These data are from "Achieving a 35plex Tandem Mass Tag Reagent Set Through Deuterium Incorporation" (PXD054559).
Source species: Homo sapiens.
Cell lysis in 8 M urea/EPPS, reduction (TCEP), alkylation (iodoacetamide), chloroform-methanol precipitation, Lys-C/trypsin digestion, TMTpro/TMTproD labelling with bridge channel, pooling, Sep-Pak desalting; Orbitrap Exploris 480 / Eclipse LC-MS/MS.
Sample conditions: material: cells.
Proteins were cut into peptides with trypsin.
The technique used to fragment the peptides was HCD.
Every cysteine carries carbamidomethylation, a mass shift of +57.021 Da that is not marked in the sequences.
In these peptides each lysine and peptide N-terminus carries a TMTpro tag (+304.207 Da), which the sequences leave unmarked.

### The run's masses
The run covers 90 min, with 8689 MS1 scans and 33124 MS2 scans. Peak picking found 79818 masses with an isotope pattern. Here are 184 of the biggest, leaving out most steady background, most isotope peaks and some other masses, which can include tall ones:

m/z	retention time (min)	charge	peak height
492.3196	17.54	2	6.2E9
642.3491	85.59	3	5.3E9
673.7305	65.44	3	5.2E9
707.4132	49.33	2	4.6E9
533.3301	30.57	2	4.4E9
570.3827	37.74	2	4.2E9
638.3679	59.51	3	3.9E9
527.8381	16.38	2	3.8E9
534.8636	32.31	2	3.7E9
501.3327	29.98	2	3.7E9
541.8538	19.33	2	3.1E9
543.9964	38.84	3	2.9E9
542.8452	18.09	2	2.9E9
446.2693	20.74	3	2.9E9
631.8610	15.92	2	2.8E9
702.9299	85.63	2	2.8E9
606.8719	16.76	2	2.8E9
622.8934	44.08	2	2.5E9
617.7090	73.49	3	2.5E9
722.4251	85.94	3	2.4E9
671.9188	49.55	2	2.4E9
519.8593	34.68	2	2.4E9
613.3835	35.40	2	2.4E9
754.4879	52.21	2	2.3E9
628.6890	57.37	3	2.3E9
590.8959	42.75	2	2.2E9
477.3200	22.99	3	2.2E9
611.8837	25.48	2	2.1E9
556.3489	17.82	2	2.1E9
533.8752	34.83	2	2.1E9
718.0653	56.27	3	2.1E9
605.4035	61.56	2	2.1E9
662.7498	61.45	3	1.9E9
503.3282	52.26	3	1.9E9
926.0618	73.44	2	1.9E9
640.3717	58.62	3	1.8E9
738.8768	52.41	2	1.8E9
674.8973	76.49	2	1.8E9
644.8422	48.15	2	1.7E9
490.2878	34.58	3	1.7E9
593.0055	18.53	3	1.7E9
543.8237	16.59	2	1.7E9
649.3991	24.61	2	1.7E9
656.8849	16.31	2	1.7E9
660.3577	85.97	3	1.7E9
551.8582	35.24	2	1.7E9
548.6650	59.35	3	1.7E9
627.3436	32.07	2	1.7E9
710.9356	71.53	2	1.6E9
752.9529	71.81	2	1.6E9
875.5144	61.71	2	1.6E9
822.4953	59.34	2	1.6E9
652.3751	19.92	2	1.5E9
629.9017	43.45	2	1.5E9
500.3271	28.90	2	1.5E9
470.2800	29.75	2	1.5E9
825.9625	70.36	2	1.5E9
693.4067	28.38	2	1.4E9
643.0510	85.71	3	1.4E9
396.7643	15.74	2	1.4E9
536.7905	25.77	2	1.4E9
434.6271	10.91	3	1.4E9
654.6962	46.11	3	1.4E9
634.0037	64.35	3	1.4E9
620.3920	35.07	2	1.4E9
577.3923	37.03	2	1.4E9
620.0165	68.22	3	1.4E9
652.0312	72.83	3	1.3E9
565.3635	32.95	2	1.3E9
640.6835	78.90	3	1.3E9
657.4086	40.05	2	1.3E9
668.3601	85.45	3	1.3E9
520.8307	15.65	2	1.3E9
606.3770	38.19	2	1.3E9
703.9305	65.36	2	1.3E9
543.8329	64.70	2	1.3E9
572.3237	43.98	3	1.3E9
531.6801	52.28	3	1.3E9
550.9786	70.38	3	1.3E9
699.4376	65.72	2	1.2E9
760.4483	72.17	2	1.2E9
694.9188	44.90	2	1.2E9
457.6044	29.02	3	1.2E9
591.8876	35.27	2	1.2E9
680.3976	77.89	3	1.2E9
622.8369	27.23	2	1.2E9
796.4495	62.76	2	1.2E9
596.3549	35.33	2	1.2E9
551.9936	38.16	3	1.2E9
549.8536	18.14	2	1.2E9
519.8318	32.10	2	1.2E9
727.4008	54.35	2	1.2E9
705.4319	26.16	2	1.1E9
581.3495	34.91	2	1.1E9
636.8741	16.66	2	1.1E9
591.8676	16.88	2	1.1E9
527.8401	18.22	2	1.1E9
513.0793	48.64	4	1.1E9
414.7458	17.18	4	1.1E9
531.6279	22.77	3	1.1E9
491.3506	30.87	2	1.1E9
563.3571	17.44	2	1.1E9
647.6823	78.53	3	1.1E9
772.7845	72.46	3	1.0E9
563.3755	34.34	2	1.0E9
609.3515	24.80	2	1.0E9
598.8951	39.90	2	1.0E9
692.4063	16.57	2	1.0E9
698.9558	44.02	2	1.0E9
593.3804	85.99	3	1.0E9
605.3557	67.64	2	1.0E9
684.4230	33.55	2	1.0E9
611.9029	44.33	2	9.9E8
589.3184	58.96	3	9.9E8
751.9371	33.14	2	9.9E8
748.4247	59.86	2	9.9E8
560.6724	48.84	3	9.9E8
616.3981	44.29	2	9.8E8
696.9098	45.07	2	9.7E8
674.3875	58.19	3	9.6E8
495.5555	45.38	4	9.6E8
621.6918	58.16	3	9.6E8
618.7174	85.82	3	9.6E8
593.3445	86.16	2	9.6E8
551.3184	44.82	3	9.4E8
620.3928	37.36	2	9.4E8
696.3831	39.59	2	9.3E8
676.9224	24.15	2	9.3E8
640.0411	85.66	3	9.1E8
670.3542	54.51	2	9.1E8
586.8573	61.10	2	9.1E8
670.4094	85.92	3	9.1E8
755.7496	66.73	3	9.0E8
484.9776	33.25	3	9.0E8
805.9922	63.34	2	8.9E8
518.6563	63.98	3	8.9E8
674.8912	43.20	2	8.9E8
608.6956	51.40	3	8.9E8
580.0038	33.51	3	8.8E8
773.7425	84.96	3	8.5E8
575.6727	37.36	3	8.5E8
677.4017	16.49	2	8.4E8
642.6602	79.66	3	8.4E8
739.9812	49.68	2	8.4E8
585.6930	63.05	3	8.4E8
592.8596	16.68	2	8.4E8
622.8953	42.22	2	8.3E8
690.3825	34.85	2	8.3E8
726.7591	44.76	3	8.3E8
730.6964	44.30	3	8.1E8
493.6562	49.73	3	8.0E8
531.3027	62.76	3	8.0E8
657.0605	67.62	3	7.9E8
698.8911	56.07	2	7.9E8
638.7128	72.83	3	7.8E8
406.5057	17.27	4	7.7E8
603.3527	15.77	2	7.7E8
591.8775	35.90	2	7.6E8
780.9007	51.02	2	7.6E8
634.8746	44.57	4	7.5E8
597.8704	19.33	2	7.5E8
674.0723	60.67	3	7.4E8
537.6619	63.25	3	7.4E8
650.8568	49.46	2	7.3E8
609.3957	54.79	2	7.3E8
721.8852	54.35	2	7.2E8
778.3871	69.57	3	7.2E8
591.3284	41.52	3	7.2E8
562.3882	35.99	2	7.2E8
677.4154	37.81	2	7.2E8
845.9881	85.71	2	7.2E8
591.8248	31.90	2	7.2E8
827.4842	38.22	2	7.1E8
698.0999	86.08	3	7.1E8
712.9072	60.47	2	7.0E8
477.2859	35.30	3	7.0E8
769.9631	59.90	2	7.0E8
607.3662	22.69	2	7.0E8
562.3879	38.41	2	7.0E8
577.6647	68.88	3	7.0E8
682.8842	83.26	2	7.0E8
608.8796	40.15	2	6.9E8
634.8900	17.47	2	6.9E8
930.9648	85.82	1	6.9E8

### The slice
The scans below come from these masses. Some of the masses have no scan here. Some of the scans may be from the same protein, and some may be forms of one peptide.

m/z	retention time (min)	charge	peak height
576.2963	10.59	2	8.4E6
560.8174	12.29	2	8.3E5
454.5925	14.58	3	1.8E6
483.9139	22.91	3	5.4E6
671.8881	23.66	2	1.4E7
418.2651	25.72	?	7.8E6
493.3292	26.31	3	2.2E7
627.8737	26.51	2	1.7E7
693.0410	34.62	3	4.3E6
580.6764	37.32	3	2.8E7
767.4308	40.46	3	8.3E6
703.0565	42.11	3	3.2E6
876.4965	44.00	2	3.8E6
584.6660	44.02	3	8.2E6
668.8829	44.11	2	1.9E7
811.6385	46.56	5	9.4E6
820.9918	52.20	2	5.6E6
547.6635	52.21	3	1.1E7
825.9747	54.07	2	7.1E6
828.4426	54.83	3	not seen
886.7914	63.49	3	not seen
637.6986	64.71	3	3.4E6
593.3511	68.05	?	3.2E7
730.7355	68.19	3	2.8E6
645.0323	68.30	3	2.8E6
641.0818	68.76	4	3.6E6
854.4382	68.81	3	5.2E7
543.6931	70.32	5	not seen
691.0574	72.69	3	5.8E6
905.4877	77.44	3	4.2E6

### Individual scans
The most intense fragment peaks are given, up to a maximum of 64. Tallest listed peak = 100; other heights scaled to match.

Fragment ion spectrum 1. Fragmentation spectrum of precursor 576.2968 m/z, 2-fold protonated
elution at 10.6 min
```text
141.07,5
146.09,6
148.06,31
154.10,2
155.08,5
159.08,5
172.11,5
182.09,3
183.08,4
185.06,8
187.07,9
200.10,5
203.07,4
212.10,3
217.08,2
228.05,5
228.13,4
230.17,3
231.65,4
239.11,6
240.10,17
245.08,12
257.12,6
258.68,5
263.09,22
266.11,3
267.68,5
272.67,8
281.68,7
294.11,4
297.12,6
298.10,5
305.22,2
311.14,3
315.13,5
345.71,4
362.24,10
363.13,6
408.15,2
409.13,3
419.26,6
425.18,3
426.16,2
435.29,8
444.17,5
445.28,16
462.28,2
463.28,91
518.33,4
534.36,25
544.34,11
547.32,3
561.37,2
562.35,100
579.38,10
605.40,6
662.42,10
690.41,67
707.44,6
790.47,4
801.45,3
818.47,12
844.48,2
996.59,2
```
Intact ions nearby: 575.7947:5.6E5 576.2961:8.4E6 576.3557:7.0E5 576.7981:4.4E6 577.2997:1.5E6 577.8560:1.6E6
Match: GTVQQADE, probability 0.99
Peak annotations:
- 562.35: b3
- 463.28: b2
- 690.41: b4
- 148.06: y1
- 534.36: a3
- 263.09: y2
- 445.28: b2-H2O
- 818.47: b5
- 245.08: y2-H2O
- 544.34: b3-H2O
- 362.24: b1
- 662.42: a4
- 187.07: int AD
- 435.29: a2
- 257.12: int QQ
- 159.08: int AD-CO
- 444.17: y4-H2O
- 172.11: int QA-CO
- 200.10: int QA
- 315.13: int QAD
- 790.47: a5
- 228.13: int VQ
- 801.45: b5-NH3
- 305.22: tag ion

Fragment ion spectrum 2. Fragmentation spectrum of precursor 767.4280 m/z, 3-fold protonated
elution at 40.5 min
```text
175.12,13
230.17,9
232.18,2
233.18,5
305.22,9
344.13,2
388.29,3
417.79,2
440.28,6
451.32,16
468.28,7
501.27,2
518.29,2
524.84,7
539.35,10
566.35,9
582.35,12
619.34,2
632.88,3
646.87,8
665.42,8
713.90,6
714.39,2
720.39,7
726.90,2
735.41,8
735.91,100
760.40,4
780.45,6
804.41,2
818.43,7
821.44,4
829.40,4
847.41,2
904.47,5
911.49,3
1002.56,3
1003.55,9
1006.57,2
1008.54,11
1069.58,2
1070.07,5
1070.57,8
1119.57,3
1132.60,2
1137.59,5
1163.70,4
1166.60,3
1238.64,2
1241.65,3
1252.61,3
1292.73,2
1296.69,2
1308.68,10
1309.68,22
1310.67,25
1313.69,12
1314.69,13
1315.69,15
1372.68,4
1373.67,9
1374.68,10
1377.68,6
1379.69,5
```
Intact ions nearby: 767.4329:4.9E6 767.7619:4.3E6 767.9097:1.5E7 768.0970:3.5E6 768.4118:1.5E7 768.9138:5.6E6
Match: PKVDDEPMDVDK, probability 0.99
Peak annotations:
- 451.32: y1
- 582.35: b5++
- 1008.54: y6
- 566.35: y2
- 305.22: tag ion
- 665.42: y3
- 646.87: b6++
- 524.84: b4++
- 818.43: b9++
- 780.45: y4
- 1137.59: y7
- 1163.70: b5
- 911.49: y5
- 1252.61: y8
- 1119.57: y7-H2O
- 344.13: int PMD
- 417.79: b2++

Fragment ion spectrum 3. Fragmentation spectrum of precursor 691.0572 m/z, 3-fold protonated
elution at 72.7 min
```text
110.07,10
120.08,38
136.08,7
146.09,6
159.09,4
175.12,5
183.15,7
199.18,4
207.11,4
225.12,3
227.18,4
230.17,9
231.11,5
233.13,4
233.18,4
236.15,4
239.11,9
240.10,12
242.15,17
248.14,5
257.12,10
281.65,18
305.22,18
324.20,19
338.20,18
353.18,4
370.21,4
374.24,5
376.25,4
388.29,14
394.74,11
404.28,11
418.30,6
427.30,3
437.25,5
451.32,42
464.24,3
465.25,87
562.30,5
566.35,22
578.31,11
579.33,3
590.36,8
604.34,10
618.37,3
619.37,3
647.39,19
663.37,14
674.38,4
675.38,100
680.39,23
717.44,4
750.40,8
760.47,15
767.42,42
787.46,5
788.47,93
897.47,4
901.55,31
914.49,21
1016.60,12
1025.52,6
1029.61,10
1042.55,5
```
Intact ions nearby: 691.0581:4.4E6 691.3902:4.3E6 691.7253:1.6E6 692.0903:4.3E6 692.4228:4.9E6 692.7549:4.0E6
Match: CPLLLQQFSNDK, probability 0.99
Peak annotations:
- 675.38: b3
- 788.47: b4
- 465.25: b1
- 451.32: y1
- 767.42: y4
- 120.08: imm(F)
- 901.55: b5
- 680.39: y3
- 566.35: y2
- 914.49: y5
- 647.39: a3
- 305.22: tag ion
- 242.15: int LQ
- 760.47: a4
- 663.37: y3-NH3
- 1029.61: b6
- 257.12: int QQ
- 750.40: y4-NH3
- 1025.52: y6-NH3
- 562.30: b2
- 1042.55: y6
- 437.25: a1
- 199.18: int LL-CO
- 370.21: int LQQ
- 897.47: y5-NH3
- 227.18: int LL

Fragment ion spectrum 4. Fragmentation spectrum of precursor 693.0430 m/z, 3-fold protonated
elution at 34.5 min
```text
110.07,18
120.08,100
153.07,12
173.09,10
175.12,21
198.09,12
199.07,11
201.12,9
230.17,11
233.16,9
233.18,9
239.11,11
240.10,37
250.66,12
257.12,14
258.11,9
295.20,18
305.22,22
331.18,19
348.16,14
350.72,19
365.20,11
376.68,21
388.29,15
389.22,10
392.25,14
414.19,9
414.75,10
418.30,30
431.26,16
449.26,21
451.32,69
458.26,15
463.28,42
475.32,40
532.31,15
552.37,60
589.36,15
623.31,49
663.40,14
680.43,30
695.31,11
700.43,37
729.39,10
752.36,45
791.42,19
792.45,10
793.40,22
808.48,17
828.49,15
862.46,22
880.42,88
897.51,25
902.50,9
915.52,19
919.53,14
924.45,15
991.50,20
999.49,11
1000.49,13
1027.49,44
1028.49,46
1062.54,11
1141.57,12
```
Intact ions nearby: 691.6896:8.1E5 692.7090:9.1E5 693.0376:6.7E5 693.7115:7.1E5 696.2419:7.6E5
Match: SACEQFIQQQTK via the M+1 peak, probability 0.99
Peak annotations:
- 120.08: imm(F)
- 880.42: b5
- 451.32: y1
- 552.37: y2
- 623.31: b3
- 1028.49: b6 isotope
- 752.36: b4
- 1027.49: b6
- 463.28: b2
- 240.10: int EQ-H2O
- 680.43: y3
- 305.22: tag ion
- 808.48: y4
- 392.25: b1
- 663.40: y3-NH3
- 919.53: y5-NH3
- 257.12: int QQ
- 1000.49: a6 isotope
- 999.49: a6
- 389.22: int QFI
- 258.11: int EQ

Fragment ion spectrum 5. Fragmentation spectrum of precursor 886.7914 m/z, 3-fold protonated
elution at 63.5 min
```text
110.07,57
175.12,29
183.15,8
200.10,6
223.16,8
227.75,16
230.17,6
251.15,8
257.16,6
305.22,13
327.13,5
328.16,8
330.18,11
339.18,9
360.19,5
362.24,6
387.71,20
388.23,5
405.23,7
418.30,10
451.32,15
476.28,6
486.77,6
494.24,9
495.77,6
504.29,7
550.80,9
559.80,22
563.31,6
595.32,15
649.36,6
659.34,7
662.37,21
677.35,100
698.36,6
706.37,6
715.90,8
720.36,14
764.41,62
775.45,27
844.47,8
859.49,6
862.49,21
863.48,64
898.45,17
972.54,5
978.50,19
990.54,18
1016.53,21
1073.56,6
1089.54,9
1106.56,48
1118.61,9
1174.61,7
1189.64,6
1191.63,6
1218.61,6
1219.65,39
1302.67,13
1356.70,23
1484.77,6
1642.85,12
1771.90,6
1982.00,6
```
Match: GGGSNPLEGTQHLQDVPYVMVR, probability 0.99
Peak annotations:
- 677.35: b5
- 863.48: y7
- 764.41: y6
- 110.07: imm(H)
- 1106.56: y9
- 1219.65: y10
- 175.12: y1
- 1356.70: y11
- 1016.53: b8
- 978.50: y8
- 898.45: b15++
- 720.36: b12++
- 1302.67: b11
- 305.22: tag ion
- 1642.85: y14
- 1089.54: y9-NH3
- 494.24: int HLQD
- 223.16: int HL-CO
- 251.15: int HL
- 405.23: y3
- 1174.61: b10
- 504.29: y4
- 659.34: b5-H2O
- 476.28: b3
- 1771.90: y15
- 563.31: b4
- 1982.00: y17
- 362.24: b1
- 1073.56: b9
- 649.36: a5
- 1484.77: y12
- 257.16: y2-NH3
- 360.19: int VPY

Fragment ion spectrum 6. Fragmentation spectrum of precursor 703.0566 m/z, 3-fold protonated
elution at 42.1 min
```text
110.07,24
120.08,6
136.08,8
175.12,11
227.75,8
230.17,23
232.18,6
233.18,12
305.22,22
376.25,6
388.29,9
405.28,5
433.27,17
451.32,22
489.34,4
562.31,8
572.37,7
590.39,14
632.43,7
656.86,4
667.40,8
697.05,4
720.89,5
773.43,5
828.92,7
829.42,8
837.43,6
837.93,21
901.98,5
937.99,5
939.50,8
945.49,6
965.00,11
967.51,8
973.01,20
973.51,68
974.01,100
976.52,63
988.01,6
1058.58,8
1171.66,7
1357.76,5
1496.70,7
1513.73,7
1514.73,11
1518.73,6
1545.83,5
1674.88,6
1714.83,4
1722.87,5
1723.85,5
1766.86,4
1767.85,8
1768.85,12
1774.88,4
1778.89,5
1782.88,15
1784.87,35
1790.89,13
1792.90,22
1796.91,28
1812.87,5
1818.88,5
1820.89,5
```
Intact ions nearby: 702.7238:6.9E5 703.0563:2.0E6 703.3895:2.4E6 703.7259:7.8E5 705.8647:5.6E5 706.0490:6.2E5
Match: QESTSVLLQQSEK, carrying a sodium ion in place of a proton (+21.982 Da) at an undetermined site, probability 0.90
Peak annotations:
- 451.32: y1
- 305.22: tag ion
- 837.93: y12++
- 433.27: b1
- 1058.58: y6
- 829.42: y12-NH3++
- 562.31: b2
- 1171.66: y7
- 1674.88: y12
- 945.49: y5
- 837.43: b5
- 773.43: y11++
- 1545.83: y11
- 1357.76: y9
- 405.28: a1
- 697.05: parent-H2O+++

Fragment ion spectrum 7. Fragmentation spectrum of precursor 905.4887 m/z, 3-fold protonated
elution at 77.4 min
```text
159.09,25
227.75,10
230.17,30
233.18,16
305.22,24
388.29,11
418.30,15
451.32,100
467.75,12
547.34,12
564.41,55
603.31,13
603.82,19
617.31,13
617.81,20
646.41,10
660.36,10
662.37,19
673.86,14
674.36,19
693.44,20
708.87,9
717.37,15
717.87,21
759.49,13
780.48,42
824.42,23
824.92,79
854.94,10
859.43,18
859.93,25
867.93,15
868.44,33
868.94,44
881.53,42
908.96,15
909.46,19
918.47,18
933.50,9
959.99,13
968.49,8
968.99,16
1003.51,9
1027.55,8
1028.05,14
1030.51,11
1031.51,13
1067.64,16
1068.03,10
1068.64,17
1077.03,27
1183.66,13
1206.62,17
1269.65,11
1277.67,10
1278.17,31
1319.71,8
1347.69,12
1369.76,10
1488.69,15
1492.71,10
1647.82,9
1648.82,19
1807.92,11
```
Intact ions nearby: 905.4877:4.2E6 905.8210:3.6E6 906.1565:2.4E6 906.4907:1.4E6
Match: LEDRDNWISVDSVTSEIK, probability 0.99
Peak annotations:
- 451.32: y1
- 564.41: y2
- 881.53: y5
- 780.48: y4
- 159.09: imm(W)
- 859.93: b12-NH3++ isotope
- 305.22: tag ion
- 824.42: b11++
- 717.87: b9++ isotope
- 693.44: y3
- 617.81: b7++ isotope
- 909.46: b13-NH3++ isotope
- 662.37: b3
- 674.36: b8++ isotope
- 859.43: b12-NH3++
- 1068.64: y7 isotope
- 1067.64: y7
- 867.93: b12++
- 418.30: b1
- 908.96: b13-NH3++
- 717.37: b9++
- 673.86: b8++
- 617.31: b7++
- 1031.51: b6-NH3 isotope
- 547.34: b2
- 1030.51: b6-NH3
- 1647.82: b11
- 933.50: b5

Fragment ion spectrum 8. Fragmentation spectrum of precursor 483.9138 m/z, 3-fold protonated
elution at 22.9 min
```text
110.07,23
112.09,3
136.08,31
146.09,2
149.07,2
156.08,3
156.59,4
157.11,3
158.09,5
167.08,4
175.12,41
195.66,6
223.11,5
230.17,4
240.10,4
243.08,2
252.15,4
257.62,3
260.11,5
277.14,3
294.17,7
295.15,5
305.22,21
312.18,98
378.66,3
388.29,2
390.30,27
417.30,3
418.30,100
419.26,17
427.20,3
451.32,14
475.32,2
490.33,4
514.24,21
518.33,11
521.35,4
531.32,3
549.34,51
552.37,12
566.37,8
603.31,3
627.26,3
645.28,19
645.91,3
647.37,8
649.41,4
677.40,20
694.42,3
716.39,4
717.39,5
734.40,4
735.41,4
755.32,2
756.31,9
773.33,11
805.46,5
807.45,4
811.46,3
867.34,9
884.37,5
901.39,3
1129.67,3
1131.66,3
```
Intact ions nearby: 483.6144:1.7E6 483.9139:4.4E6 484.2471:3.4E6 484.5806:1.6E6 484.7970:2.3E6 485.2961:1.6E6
Match: IMQQMSDHR, probability 0.99
Peak annotations:
- 418.30: b1
- 312.18: y2
- 549.34: b2
- 175.12: y1
- 390.30: a1
- 110.07: imm(H)
- 514.24: y4
- 305.22: tag ion
- 677.40: b3
- 645.28: y5
- 773.33: y6
- 756.31: y6-NH3
- 294.17: y2-H2O
- 295.15: y2-NH3
- 805.46: b4
- 158.09: y1-NH3
- 260.11: int MQ
- 884.37: y7-NH3
- 521.35: a2
- 649.41: a3
- 156.59: y2++
- 112.09: imm(R-NH3)
- 378.66: y6-NH3++
- 427.20: y3
- 257.62: y4++
- 901.39: y7
- 157.11: y1-H2O
- 627.26: y5-H2O
- 755.32: y6-H2O

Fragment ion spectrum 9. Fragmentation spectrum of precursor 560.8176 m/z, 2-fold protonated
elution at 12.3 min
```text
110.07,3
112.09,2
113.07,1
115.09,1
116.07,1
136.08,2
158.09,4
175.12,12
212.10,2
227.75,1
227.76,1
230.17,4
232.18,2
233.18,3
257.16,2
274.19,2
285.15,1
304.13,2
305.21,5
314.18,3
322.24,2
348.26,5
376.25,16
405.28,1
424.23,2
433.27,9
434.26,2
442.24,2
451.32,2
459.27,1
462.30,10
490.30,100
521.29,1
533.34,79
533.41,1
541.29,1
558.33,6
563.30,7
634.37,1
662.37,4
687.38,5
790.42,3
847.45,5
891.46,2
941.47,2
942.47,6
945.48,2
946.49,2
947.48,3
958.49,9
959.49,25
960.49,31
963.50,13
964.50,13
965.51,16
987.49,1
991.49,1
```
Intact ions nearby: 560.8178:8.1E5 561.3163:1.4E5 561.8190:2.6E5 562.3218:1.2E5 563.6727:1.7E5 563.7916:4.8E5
Match: EEVQGVR, probability 0.90
Peak annotations:
- 175.12: y1
- 563.30: b2
- 558.33: y5
- 847.45: b5
- 305.21: tag ion
- 687.38: y6
- 158.09: y1-NH3
- 662.37: b3
- 314.18: y3-NH3
- 790.42: b4
- 434.26: b1
- 257.16: y2-NH3
- 442.24: y4-NH3
- 274.19: y2
- 112.09: imm(R-NH3)
- 459.27: y4
- 634.37: a3

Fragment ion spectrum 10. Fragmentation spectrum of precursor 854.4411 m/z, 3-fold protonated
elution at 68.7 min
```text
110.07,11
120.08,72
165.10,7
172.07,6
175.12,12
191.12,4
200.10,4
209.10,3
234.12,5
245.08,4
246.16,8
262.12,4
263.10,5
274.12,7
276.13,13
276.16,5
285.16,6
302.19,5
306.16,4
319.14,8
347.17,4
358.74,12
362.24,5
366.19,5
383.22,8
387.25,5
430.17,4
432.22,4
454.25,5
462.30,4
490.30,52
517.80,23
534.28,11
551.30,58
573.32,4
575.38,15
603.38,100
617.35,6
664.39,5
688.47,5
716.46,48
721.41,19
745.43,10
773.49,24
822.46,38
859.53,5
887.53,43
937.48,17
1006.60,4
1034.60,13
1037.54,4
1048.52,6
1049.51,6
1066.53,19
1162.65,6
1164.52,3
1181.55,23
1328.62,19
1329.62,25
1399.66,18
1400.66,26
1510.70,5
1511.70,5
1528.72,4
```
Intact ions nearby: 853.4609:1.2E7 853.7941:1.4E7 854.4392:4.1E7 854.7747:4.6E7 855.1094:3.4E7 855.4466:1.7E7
Match: GQIIGNFQAFDEDTGLPAHAR, probability 0.99
Peak annotations:
- 603.38: b3
- 120.08: imm(F)
- 551.30: y5
- 490.30: b2
- 716.46: b4
- 887.53: b6
- 822.46: y8
- 1400.66: y13 isotope
- 1329.62: y12 isotope
- 773.49: b5
- 1181.55: y11
- 1066.53: y10
- 1328.62: y12
- 721.41: y7
- 1399.66: y13
- 937.48: y9
- 575.38: a3
- 1034.60: b7
- 276.13: int FQ
- 175.12: y1
- 534.28: y5-NH3
- 110.07: imm(H)
- 383.22: y3
- 319.14: int GNF
- 246.16: y2
- 1049.51: y10-H2O isotope
- 172.07: int GN
- 1162.65: b8
- 285.16: int IGN
- 1048.52: y10-H2O
- 366.19: y3-NH3
- 688.47: a4
- 664.39: y6
- 362.24: b1
- 454.25: y4
- 859.53: a6
- 1511.70: y14-NH3 isotope
- 234.12: int NF-CO
- 263.10: int FD
- 276.16: y5++
- 1510.70: y14-NH3
- 432.22: int IGNF
- 1006.60: a7
- 462.30: a2
- 306.16: int PAH
- 245.08: int DE
- 347.17: int FQA
- 200.10: int QA
- 262.12: int NF
- 1164.52: y11-NH3
- 209.10: int AH

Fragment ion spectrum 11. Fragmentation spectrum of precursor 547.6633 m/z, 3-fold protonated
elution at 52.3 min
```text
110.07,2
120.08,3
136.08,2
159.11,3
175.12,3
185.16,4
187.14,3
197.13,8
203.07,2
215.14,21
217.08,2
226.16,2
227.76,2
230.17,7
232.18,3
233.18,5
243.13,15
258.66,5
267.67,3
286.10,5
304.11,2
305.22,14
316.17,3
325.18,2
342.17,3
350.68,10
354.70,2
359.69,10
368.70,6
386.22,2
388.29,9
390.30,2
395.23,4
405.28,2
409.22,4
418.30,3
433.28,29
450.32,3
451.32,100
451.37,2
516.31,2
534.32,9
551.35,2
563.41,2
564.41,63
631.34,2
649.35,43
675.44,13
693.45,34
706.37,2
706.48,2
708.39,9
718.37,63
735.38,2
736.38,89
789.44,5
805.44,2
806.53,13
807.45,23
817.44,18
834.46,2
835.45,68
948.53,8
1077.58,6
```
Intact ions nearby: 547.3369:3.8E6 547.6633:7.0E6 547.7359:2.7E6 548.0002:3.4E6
Match: QTDSVLELK, probability 0.99
Peak annotations:
- 451.32: y1
- 736.38: b4
- 835.45: b5
- 564.41: y2
- 718.37: b4-H2O
- 649.35: b3
- 693.45: y3
- 433.28: b1
- 807.45: a5
- 215.14: int LE-CO
- 817.44: b5-H2O
- 243.13: int LE
- 305.22: tag ion
- 806.53: y4
- 675.44: y3-H2O
- 708.39: a4
- 534.32: b2
- 948.53: b6
- 1077.58: b7
- 286.10: int TDS-H2O
- 226.16: y1++
- 217.08: int TD
- 405.28: a1
- 516.31: b2-H2O
- 203.07: int DS
- 304.11: int TDS
- 631.34: b3-H2O

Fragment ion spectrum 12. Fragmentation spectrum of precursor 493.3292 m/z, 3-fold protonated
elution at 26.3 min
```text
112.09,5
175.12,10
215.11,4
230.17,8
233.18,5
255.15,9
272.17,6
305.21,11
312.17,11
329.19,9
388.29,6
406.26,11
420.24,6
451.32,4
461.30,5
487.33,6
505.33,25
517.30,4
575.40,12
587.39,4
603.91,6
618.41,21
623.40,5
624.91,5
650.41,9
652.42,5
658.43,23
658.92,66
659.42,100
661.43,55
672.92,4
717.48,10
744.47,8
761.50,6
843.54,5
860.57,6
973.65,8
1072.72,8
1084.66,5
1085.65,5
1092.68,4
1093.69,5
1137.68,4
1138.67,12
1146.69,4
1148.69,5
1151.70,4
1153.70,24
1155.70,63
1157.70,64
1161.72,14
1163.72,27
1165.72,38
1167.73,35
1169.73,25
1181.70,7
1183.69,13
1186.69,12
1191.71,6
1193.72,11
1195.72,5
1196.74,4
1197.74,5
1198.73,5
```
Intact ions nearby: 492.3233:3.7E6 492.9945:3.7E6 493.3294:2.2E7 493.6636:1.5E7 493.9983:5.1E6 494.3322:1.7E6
Match: TVIVKGPR, probability 0.99
Peak annotations:
- 505.33: b2
- 618.41: b3
- 575.40: b5++
- 406.26: b1
- 305.21: tag ion
- 312.17: y3-NH3
- 175.12: y1
- 717.48: b4
- 329.19: y3
- 255.15: y2-NH3
- 744.47: y4-NH3
- 1072.72: y7
- 973.65: y6
- 272.17: y2
- 487.33: y6++
- 603.91: b6++
- 860.57: y5
- 761.50: y4
- 112.09: imm(R-NH3)
- 843.54: y5-NH3

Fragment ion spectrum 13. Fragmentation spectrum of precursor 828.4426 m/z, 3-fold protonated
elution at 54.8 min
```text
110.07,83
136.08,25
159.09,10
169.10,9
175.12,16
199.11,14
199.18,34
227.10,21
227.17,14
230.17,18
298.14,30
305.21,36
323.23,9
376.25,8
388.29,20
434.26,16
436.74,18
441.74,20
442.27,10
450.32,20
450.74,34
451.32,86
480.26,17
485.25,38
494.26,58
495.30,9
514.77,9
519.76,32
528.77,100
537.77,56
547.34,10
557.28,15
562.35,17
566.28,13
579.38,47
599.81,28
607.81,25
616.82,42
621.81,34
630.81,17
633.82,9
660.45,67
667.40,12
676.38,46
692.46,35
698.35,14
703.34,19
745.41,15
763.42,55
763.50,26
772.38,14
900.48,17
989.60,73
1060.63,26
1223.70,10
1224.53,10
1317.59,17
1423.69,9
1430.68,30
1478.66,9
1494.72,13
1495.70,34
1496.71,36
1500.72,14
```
Match: ELESHSSWYAPEALQK, probability 0.99
Peak annotations:
- 528.77: b7-H2O++
- 451.32: y1
- 110.07: imm(H)
- 989.60: y6
- 494.26: b6++
- 537.77: b7++
- 763.42: b4
- 579.38: y2
- 676.38: b3
- 485.25: b6-H2O++
- 305.21: tag ion
- 692.46: y3
- 450.74: b5++
- 621.81: b8-H2O++
- 298.14: int APE
- 1060.63: y7
- 763.50: y4
- 136.08: imm(Y)
- 227.10: int PE
- 441.74: b5-H2O++
- 703.34: b9-H2O++
- 630.81: b8++
- 562.35: y2-NH3
- 900.48: b5
- 434.26: b1
- 745.41: b4-H2O
- 199.11: int PE-CO
- 1494.72: b10
- 159.09: imm(W)
- 547.34: b2
- 1223.70: y8
- 495.30: y6++
- 1423.69: b9
- 169.10: int AP

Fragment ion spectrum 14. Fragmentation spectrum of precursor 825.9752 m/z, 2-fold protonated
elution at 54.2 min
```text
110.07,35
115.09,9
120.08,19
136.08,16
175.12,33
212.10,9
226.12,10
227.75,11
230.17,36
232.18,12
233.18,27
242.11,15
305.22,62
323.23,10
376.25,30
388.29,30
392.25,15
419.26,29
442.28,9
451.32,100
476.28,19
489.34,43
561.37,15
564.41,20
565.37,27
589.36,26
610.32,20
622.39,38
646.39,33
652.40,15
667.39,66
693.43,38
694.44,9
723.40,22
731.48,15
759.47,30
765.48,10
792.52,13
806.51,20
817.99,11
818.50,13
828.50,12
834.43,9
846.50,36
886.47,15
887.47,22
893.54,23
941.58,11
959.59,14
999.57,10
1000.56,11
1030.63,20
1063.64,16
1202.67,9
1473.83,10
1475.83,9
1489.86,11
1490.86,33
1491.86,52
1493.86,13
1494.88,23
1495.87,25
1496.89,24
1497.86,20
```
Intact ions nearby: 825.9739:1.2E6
Match: SMSLYLSNK, probability 0.99
Peak annotations:
- 451.32: y1
- 305.22: tag ion
- 565.37: y2
- 723.40: b4
- 610.32: b3
- 136.08: imm(Y)
- 652.40: y3
- 886.47: b5
- 392.25: b1
- 765.48: y4
Further peaks fit a co-eluting peptide: NGLGLSLAGNK, charge 2, m/z 826.51; its peaks: b2 476.28, b3 589.36, y3 622.39, b4 646.39, y4 693.43, b5 759.47, y5 806.51, b6 846.50, y6 893.54, b7 959.59, b8 1030.63, y8 1063.64

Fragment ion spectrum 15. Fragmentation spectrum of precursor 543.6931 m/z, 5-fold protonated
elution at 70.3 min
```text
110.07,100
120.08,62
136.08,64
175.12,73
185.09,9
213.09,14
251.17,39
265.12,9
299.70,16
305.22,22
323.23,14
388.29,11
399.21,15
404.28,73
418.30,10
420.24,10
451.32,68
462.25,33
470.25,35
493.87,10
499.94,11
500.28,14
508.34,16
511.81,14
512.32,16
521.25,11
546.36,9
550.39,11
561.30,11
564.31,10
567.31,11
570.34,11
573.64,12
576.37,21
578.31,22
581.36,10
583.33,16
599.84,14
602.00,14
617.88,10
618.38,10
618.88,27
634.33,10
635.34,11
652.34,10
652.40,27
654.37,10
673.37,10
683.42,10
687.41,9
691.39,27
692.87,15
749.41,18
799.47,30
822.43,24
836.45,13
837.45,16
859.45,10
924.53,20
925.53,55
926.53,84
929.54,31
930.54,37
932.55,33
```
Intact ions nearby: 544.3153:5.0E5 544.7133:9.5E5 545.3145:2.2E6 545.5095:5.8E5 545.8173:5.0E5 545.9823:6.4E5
Match: none found

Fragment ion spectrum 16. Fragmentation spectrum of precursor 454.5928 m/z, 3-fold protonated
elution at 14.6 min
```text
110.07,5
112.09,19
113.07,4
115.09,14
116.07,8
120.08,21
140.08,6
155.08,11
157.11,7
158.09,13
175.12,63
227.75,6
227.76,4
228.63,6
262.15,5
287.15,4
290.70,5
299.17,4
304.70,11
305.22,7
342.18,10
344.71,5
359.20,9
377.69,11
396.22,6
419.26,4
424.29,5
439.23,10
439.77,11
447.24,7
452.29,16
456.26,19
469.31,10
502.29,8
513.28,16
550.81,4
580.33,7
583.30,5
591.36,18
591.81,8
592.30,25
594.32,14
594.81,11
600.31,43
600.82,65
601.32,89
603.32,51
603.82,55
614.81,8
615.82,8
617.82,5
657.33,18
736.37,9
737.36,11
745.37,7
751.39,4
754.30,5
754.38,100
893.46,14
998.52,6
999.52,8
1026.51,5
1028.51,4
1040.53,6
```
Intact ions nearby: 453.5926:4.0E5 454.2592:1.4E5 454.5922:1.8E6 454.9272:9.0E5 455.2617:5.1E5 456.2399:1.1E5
Match: FRPGSGPPSR, probability 0.99
Peak annotations:
- 754.38: y8
- 175.12: y1
- 600.31: y6
- 120.08: imm(F)
- 112.09: imm(R-NH3)
- 456.26: y4
- 657.33: y7
- 591.36: b2-NH3
- 452.29: b1
- 513.28: y5
- 893.46: y9-NH3
- 158.09: y1-NH3
- 155.08: int PG
- 304.70: b2++
- 737.36: y8-NH3
- 377.69: y8++
- 439.23: y4-NH3
- 342.18: y3-NH3
- 359.20: y3
- 736.37: y8-H2O
- 502.29: b7++
- 447.24: y9-NH3++
- 157.11: y1-H2O
- 305.22: tag ion
- 228.63: y4++
- 424.29: a1
- 262.15: y2
- 344.71: b3-NH3++
- 550.81: b8++

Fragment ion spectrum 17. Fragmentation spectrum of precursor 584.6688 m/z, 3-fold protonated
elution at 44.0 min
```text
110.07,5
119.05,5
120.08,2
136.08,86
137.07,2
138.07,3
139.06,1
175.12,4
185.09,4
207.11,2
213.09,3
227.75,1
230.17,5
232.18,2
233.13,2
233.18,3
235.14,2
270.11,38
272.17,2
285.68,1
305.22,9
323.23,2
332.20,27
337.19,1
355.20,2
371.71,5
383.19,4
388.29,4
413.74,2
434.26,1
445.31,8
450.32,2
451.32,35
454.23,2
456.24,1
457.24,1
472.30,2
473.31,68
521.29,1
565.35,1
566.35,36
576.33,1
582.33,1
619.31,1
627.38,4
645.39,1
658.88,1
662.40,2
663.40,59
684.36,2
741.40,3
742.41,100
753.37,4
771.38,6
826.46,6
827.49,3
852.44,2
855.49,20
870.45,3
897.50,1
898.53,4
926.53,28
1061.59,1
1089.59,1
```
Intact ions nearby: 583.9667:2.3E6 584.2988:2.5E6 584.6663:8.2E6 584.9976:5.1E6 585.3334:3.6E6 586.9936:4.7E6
Match: PAPGDLAYPDK, probability 0.99
Peak annotations:
- 742.41: b5
- 136.08: imm(Y)
- 473.31: b2
- 663.40: y3
- 270.11: int PGD
- 566.35: y2
- 451.32: y1
- 926.53: b7
- 332.20: y3++
- 855.49: b6
- 305.22: tag ion
- 445.31: a2
- 826.46: y4
- 185.09: int PD-CO
- 383.19: int PGDL
- 627.38: b4
- 898.53: a7
- 213.09: int PD
- 413.74: y4++
- 454.23: int PGDLA
- 645.39: y3-H2O
- 1089.59: b8
- 1061.59: a8
- 897.50: y5

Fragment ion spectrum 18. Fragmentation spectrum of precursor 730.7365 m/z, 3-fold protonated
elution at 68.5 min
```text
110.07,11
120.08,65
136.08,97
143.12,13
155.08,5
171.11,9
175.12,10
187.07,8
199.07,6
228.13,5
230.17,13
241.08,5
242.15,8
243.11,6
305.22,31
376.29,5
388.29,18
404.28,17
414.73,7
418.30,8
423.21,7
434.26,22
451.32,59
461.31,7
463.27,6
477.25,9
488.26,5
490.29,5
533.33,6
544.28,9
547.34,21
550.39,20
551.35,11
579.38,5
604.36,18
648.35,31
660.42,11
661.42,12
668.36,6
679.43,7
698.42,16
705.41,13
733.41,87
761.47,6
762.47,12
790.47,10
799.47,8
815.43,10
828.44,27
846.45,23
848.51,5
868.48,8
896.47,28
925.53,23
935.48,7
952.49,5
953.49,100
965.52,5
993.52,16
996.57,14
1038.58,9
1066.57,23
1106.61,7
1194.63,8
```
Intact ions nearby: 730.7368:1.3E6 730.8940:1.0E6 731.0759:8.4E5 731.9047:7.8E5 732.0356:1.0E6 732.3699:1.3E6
Match: ELGEYGLQAYT[-18.0106]EVK, probability 0.85; or anything else, probability 0.15
Peak annotations:
- 953.49: b6
- 136.08: imm(Y)
- 733.41: b4
- 451.32: y1
- 305.22: tag ion
- 896.47: b5
- 1066.57: b7
- 925.53: y5
- 434.26: b1
- 547.34: b2
- 550.39: y2
- 604.36: b3
- 996.57: y6
- 705.41: a4
- 143.12: int LG-CO
- 762.47: y4
- 661.42: y3-H2O
- 1038.58: a7
- 171.11: int LG
- 242.15: int LQ
- 868.48: a5
- 187.07: int GE
- 1194.63: b8
- 679.43: y3
- 935.48: b6-H2O
- 1106.61: y7-H2O
- 463.27: y5++

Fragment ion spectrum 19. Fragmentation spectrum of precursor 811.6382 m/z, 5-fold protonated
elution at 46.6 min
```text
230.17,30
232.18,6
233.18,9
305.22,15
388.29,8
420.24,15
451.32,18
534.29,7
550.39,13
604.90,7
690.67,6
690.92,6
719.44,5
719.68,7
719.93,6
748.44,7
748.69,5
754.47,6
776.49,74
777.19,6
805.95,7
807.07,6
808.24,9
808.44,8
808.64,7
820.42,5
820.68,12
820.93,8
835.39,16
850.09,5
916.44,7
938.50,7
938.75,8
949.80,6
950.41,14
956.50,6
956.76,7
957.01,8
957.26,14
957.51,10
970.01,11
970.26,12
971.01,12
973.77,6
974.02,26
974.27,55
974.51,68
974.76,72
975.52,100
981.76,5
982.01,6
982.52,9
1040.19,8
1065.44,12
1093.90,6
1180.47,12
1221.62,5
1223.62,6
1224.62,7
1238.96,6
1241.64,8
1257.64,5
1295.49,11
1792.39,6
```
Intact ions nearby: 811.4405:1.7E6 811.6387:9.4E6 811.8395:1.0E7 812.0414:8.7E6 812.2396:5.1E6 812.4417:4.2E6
Match: DNWDDDDDEKKEEAEVKPEVK, probability 0.99
Peak annotations:
- 776.49: y4
- 451.32: y1
- 835.39: b4
- 420.24: b1
- 305.22: tag ion
- 950.41: b5
- 550.39: y2
- 1065.44: b6
- 1180.47: b7
- 1295.49: b8
- 808.24: parent-NH3^5
- 808.44: parent-NH3^5 isotope
- 916.44: b15+++
- 604.90: y5++
- 808.64: parent-NH3^5 2nd isotope
- 534.29: b2
- 754.47: y8++

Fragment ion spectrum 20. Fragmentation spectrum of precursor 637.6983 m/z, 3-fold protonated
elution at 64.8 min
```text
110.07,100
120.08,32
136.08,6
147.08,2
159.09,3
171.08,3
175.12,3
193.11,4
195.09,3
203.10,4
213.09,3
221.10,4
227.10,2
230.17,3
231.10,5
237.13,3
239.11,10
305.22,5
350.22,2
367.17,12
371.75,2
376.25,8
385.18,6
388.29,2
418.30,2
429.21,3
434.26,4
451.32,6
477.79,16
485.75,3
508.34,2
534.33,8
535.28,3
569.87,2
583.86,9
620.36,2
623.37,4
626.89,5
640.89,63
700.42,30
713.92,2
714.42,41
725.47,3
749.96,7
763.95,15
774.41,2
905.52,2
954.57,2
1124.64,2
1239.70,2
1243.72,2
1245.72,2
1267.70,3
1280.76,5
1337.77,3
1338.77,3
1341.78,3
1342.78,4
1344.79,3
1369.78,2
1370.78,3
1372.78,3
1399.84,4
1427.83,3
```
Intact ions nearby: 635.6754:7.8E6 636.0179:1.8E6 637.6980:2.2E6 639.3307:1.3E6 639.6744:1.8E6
Match: unidentified

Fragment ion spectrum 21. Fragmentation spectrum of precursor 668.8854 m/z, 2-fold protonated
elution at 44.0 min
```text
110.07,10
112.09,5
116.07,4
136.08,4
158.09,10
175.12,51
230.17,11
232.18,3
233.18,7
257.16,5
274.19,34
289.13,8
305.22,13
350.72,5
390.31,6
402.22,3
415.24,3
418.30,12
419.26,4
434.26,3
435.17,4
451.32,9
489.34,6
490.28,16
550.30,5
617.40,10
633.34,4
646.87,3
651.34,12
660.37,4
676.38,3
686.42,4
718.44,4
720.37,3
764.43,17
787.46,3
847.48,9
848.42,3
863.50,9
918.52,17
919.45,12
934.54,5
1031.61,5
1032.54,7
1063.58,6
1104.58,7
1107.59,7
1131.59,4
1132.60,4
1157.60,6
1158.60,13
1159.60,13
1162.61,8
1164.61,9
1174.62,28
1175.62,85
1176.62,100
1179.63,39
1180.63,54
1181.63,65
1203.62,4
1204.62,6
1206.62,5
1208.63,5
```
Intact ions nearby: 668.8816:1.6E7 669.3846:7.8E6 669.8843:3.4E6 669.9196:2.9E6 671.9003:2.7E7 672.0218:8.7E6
Match: NMTLVAEVR, probability 0.99
Peak annotations:
- 175.12: y1
- 274.19: y2
- 764.43: b4
- 305.22: tag ion
- 651.34: b3
- 158.09: y1-NH3
- 863.50: b5
- 1063.58: b7
- 112.09: imm(R-NH3)
- 257.16: y2-NH3
- 934.54: b6
- 550.30: b2
- 686.42: y6
- 633.34: b3-H2O
- 660.37: parent-NH3++
- 787.46: y7

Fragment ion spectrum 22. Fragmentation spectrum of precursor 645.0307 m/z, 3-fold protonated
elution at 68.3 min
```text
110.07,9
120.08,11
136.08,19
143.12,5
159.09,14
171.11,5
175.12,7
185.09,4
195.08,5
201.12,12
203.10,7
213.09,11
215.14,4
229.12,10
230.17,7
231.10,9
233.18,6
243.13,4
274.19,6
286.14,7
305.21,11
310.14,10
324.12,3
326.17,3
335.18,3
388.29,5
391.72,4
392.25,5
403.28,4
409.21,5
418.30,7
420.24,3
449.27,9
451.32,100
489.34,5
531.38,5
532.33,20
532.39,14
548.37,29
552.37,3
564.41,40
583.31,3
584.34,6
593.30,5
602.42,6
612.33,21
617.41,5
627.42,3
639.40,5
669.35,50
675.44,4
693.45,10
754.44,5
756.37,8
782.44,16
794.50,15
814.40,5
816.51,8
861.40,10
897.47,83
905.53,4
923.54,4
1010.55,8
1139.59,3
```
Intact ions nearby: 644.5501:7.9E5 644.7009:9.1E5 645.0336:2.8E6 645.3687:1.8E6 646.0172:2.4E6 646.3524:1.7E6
Match: SGYGLDLETELK, probability 0.99
Peak annotations:
- 451.32: y1
- 897.47: b6
- 669.35: b4
- 564.41: y2
- 612.33: b3
- 136.08: imm(Y)
- 782.44: b5
- 794.50: y4
- 201.12: int LD-CO
- 305.21: tag ion
- 213.09: int ET-H2O
- 693.45: y3
- 229.12: int LD
- 231.10: int ET
- 449.27: b2
- 1010.55: b7
- 286.14: int GLD
- 203.10: int ET-CO
- 584.34: a3
- 143.12: int GL-CO
- 754.44: a5
- 392.25: b1
- 171.11: int GL
- 215.14: int LE-CO
- 923.54: y5
- 675.44: y3-H2O
- 243.13: int LE
- 905.53: y5-H2O
- 1139.59: b8

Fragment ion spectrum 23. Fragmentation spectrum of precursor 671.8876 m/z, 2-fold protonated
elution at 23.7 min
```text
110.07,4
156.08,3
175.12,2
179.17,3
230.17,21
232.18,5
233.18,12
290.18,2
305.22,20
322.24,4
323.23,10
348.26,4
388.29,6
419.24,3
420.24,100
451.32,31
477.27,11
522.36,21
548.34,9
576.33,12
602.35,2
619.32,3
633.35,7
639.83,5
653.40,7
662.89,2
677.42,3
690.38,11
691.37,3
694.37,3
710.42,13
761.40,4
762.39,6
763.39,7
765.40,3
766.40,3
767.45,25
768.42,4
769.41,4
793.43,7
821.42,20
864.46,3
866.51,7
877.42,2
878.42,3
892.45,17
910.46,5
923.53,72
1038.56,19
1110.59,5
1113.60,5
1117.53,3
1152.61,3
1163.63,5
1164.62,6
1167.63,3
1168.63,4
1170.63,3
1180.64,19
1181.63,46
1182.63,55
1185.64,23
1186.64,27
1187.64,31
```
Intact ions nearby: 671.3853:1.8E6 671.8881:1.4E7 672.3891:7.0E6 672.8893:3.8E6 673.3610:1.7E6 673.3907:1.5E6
Match: N[+0.9840]GVGGMAK, probability 0.99
Peak annotations:
- 420.24: b1
- 923.53: y7
- 451.32: y1
- 767.45: y5
- 522.36: y2
- 305.22: tag ion
- 821.42: b6
- 892.45: b7
- 710.42: y4
- 576.33: b3
- 477.27: b2
- 690.38: b5
- 548.34: a3
- 866.51: y6
- 653.40: y3
- 633.35: b4
- 793.43: a6
- 864.46: a7
- 662.89: parent-H2O++

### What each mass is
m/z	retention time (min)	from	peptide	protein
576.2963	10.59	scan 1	GTVQQADE	RPL9
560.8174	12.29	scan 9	EEVQGVR	DHX33
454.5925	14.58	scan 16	FRPGSGPPSR	DHX33
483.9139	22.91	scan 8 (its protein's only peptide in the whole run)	IMQQMSDHR	DDAH1 (rests on one peptide)
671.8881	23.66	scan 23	N[+0.9840]GVGGMAK	DSG2
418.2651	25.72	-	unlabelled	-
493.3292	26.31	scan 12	TVIVKGPR	RPL9
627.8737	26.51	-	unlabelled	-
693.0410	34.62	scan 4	SACEQFIQQQTK via the M+1 peak	COG3
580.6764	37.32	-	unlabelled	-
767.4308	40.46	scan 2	PKVDDEPMDVDK	IK
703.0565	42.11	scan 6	QESTSVLLQQSEK and a sodium ion in place of a proton (+21.982 Da), position not fixed by the fragments	DSG2
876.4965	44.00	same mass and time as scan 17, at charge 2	PAPGDLAYPDK	COG3
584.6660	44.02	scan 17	PAPGDLAYPDK	COG3
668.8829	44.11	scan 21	NMTLVAEVR	DHX33
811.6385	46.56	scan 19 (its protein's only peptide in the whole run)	DNWDDDDDEKKEEAEVKPEVK	EIF3J (rests on one peptide)
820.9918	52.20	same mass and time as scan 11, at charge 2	QTDSVLELK	COG3
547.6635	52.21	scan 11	QTDSVLELK	COG3
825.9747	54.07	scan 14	SMSLYLSNK	COG3
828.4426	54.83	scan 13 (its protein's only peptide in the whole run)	ELESHSSWYAPEALQK	STIM1 (rests on one peptide)
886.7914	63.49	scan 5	GGGSNPLEGTQHLQDVPYVMVR	DSG2
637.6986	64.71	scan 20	unlabelled	-
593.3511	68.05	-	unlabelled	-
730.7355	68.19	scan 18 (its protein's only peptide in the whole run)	ELGEYGLQAYT[-18.0106]EVK	ALDH2 (rests on one peptide)
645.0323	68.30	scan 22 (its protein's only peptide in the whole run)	SGYGLDLETELK	AMDHD1 (rests on one peptide)
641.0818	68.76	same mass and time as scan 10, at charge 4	GQIIGNFQAFDEDTGLPAHAR	DSG2
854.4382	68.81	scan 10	GQIIGNFQAFDEDTGLPAHAR	DSG2
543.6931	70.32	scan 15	unlabelled	-
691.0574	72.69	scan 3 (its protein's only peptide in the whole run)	CPLLLQQFSNDK	SUV39H2 (rests on one peptide)
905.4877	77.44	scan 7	LEDRDNWISVDSVTSEIK	DSG2

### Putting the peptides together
- Scans 1 and 12: 2 peptides of Large ribosomal subunit protein uL6 (RPL9, P32969). These scans cover residues 24-31 and 185-192 of its 192 residues.
- Scans 4, 11, 14 and 17: 4 peptides of Conserved oligomeric Golgi complex subunit 3 (COG3, Q96JB2). These scans cover residues 39-47, 481-491, 695-706 and 767-775 of its 828 residues.
- Scans 5, 6, 7, 10 and 23: 5 peptides of Desmoglein-2 (DSG2, Q14126). These scans cover residues 407-427, 431-448, 549-561, 685-692 and 996-1017 of its 1118 residues.
- Scans 9, 16 and 21: 3 peptides of ATP-dependent RNA helicase DHX33 (DHX33, Q9H6R0). These scans cover residues 13-22, 543-549 and 588-596 of its 707 residues.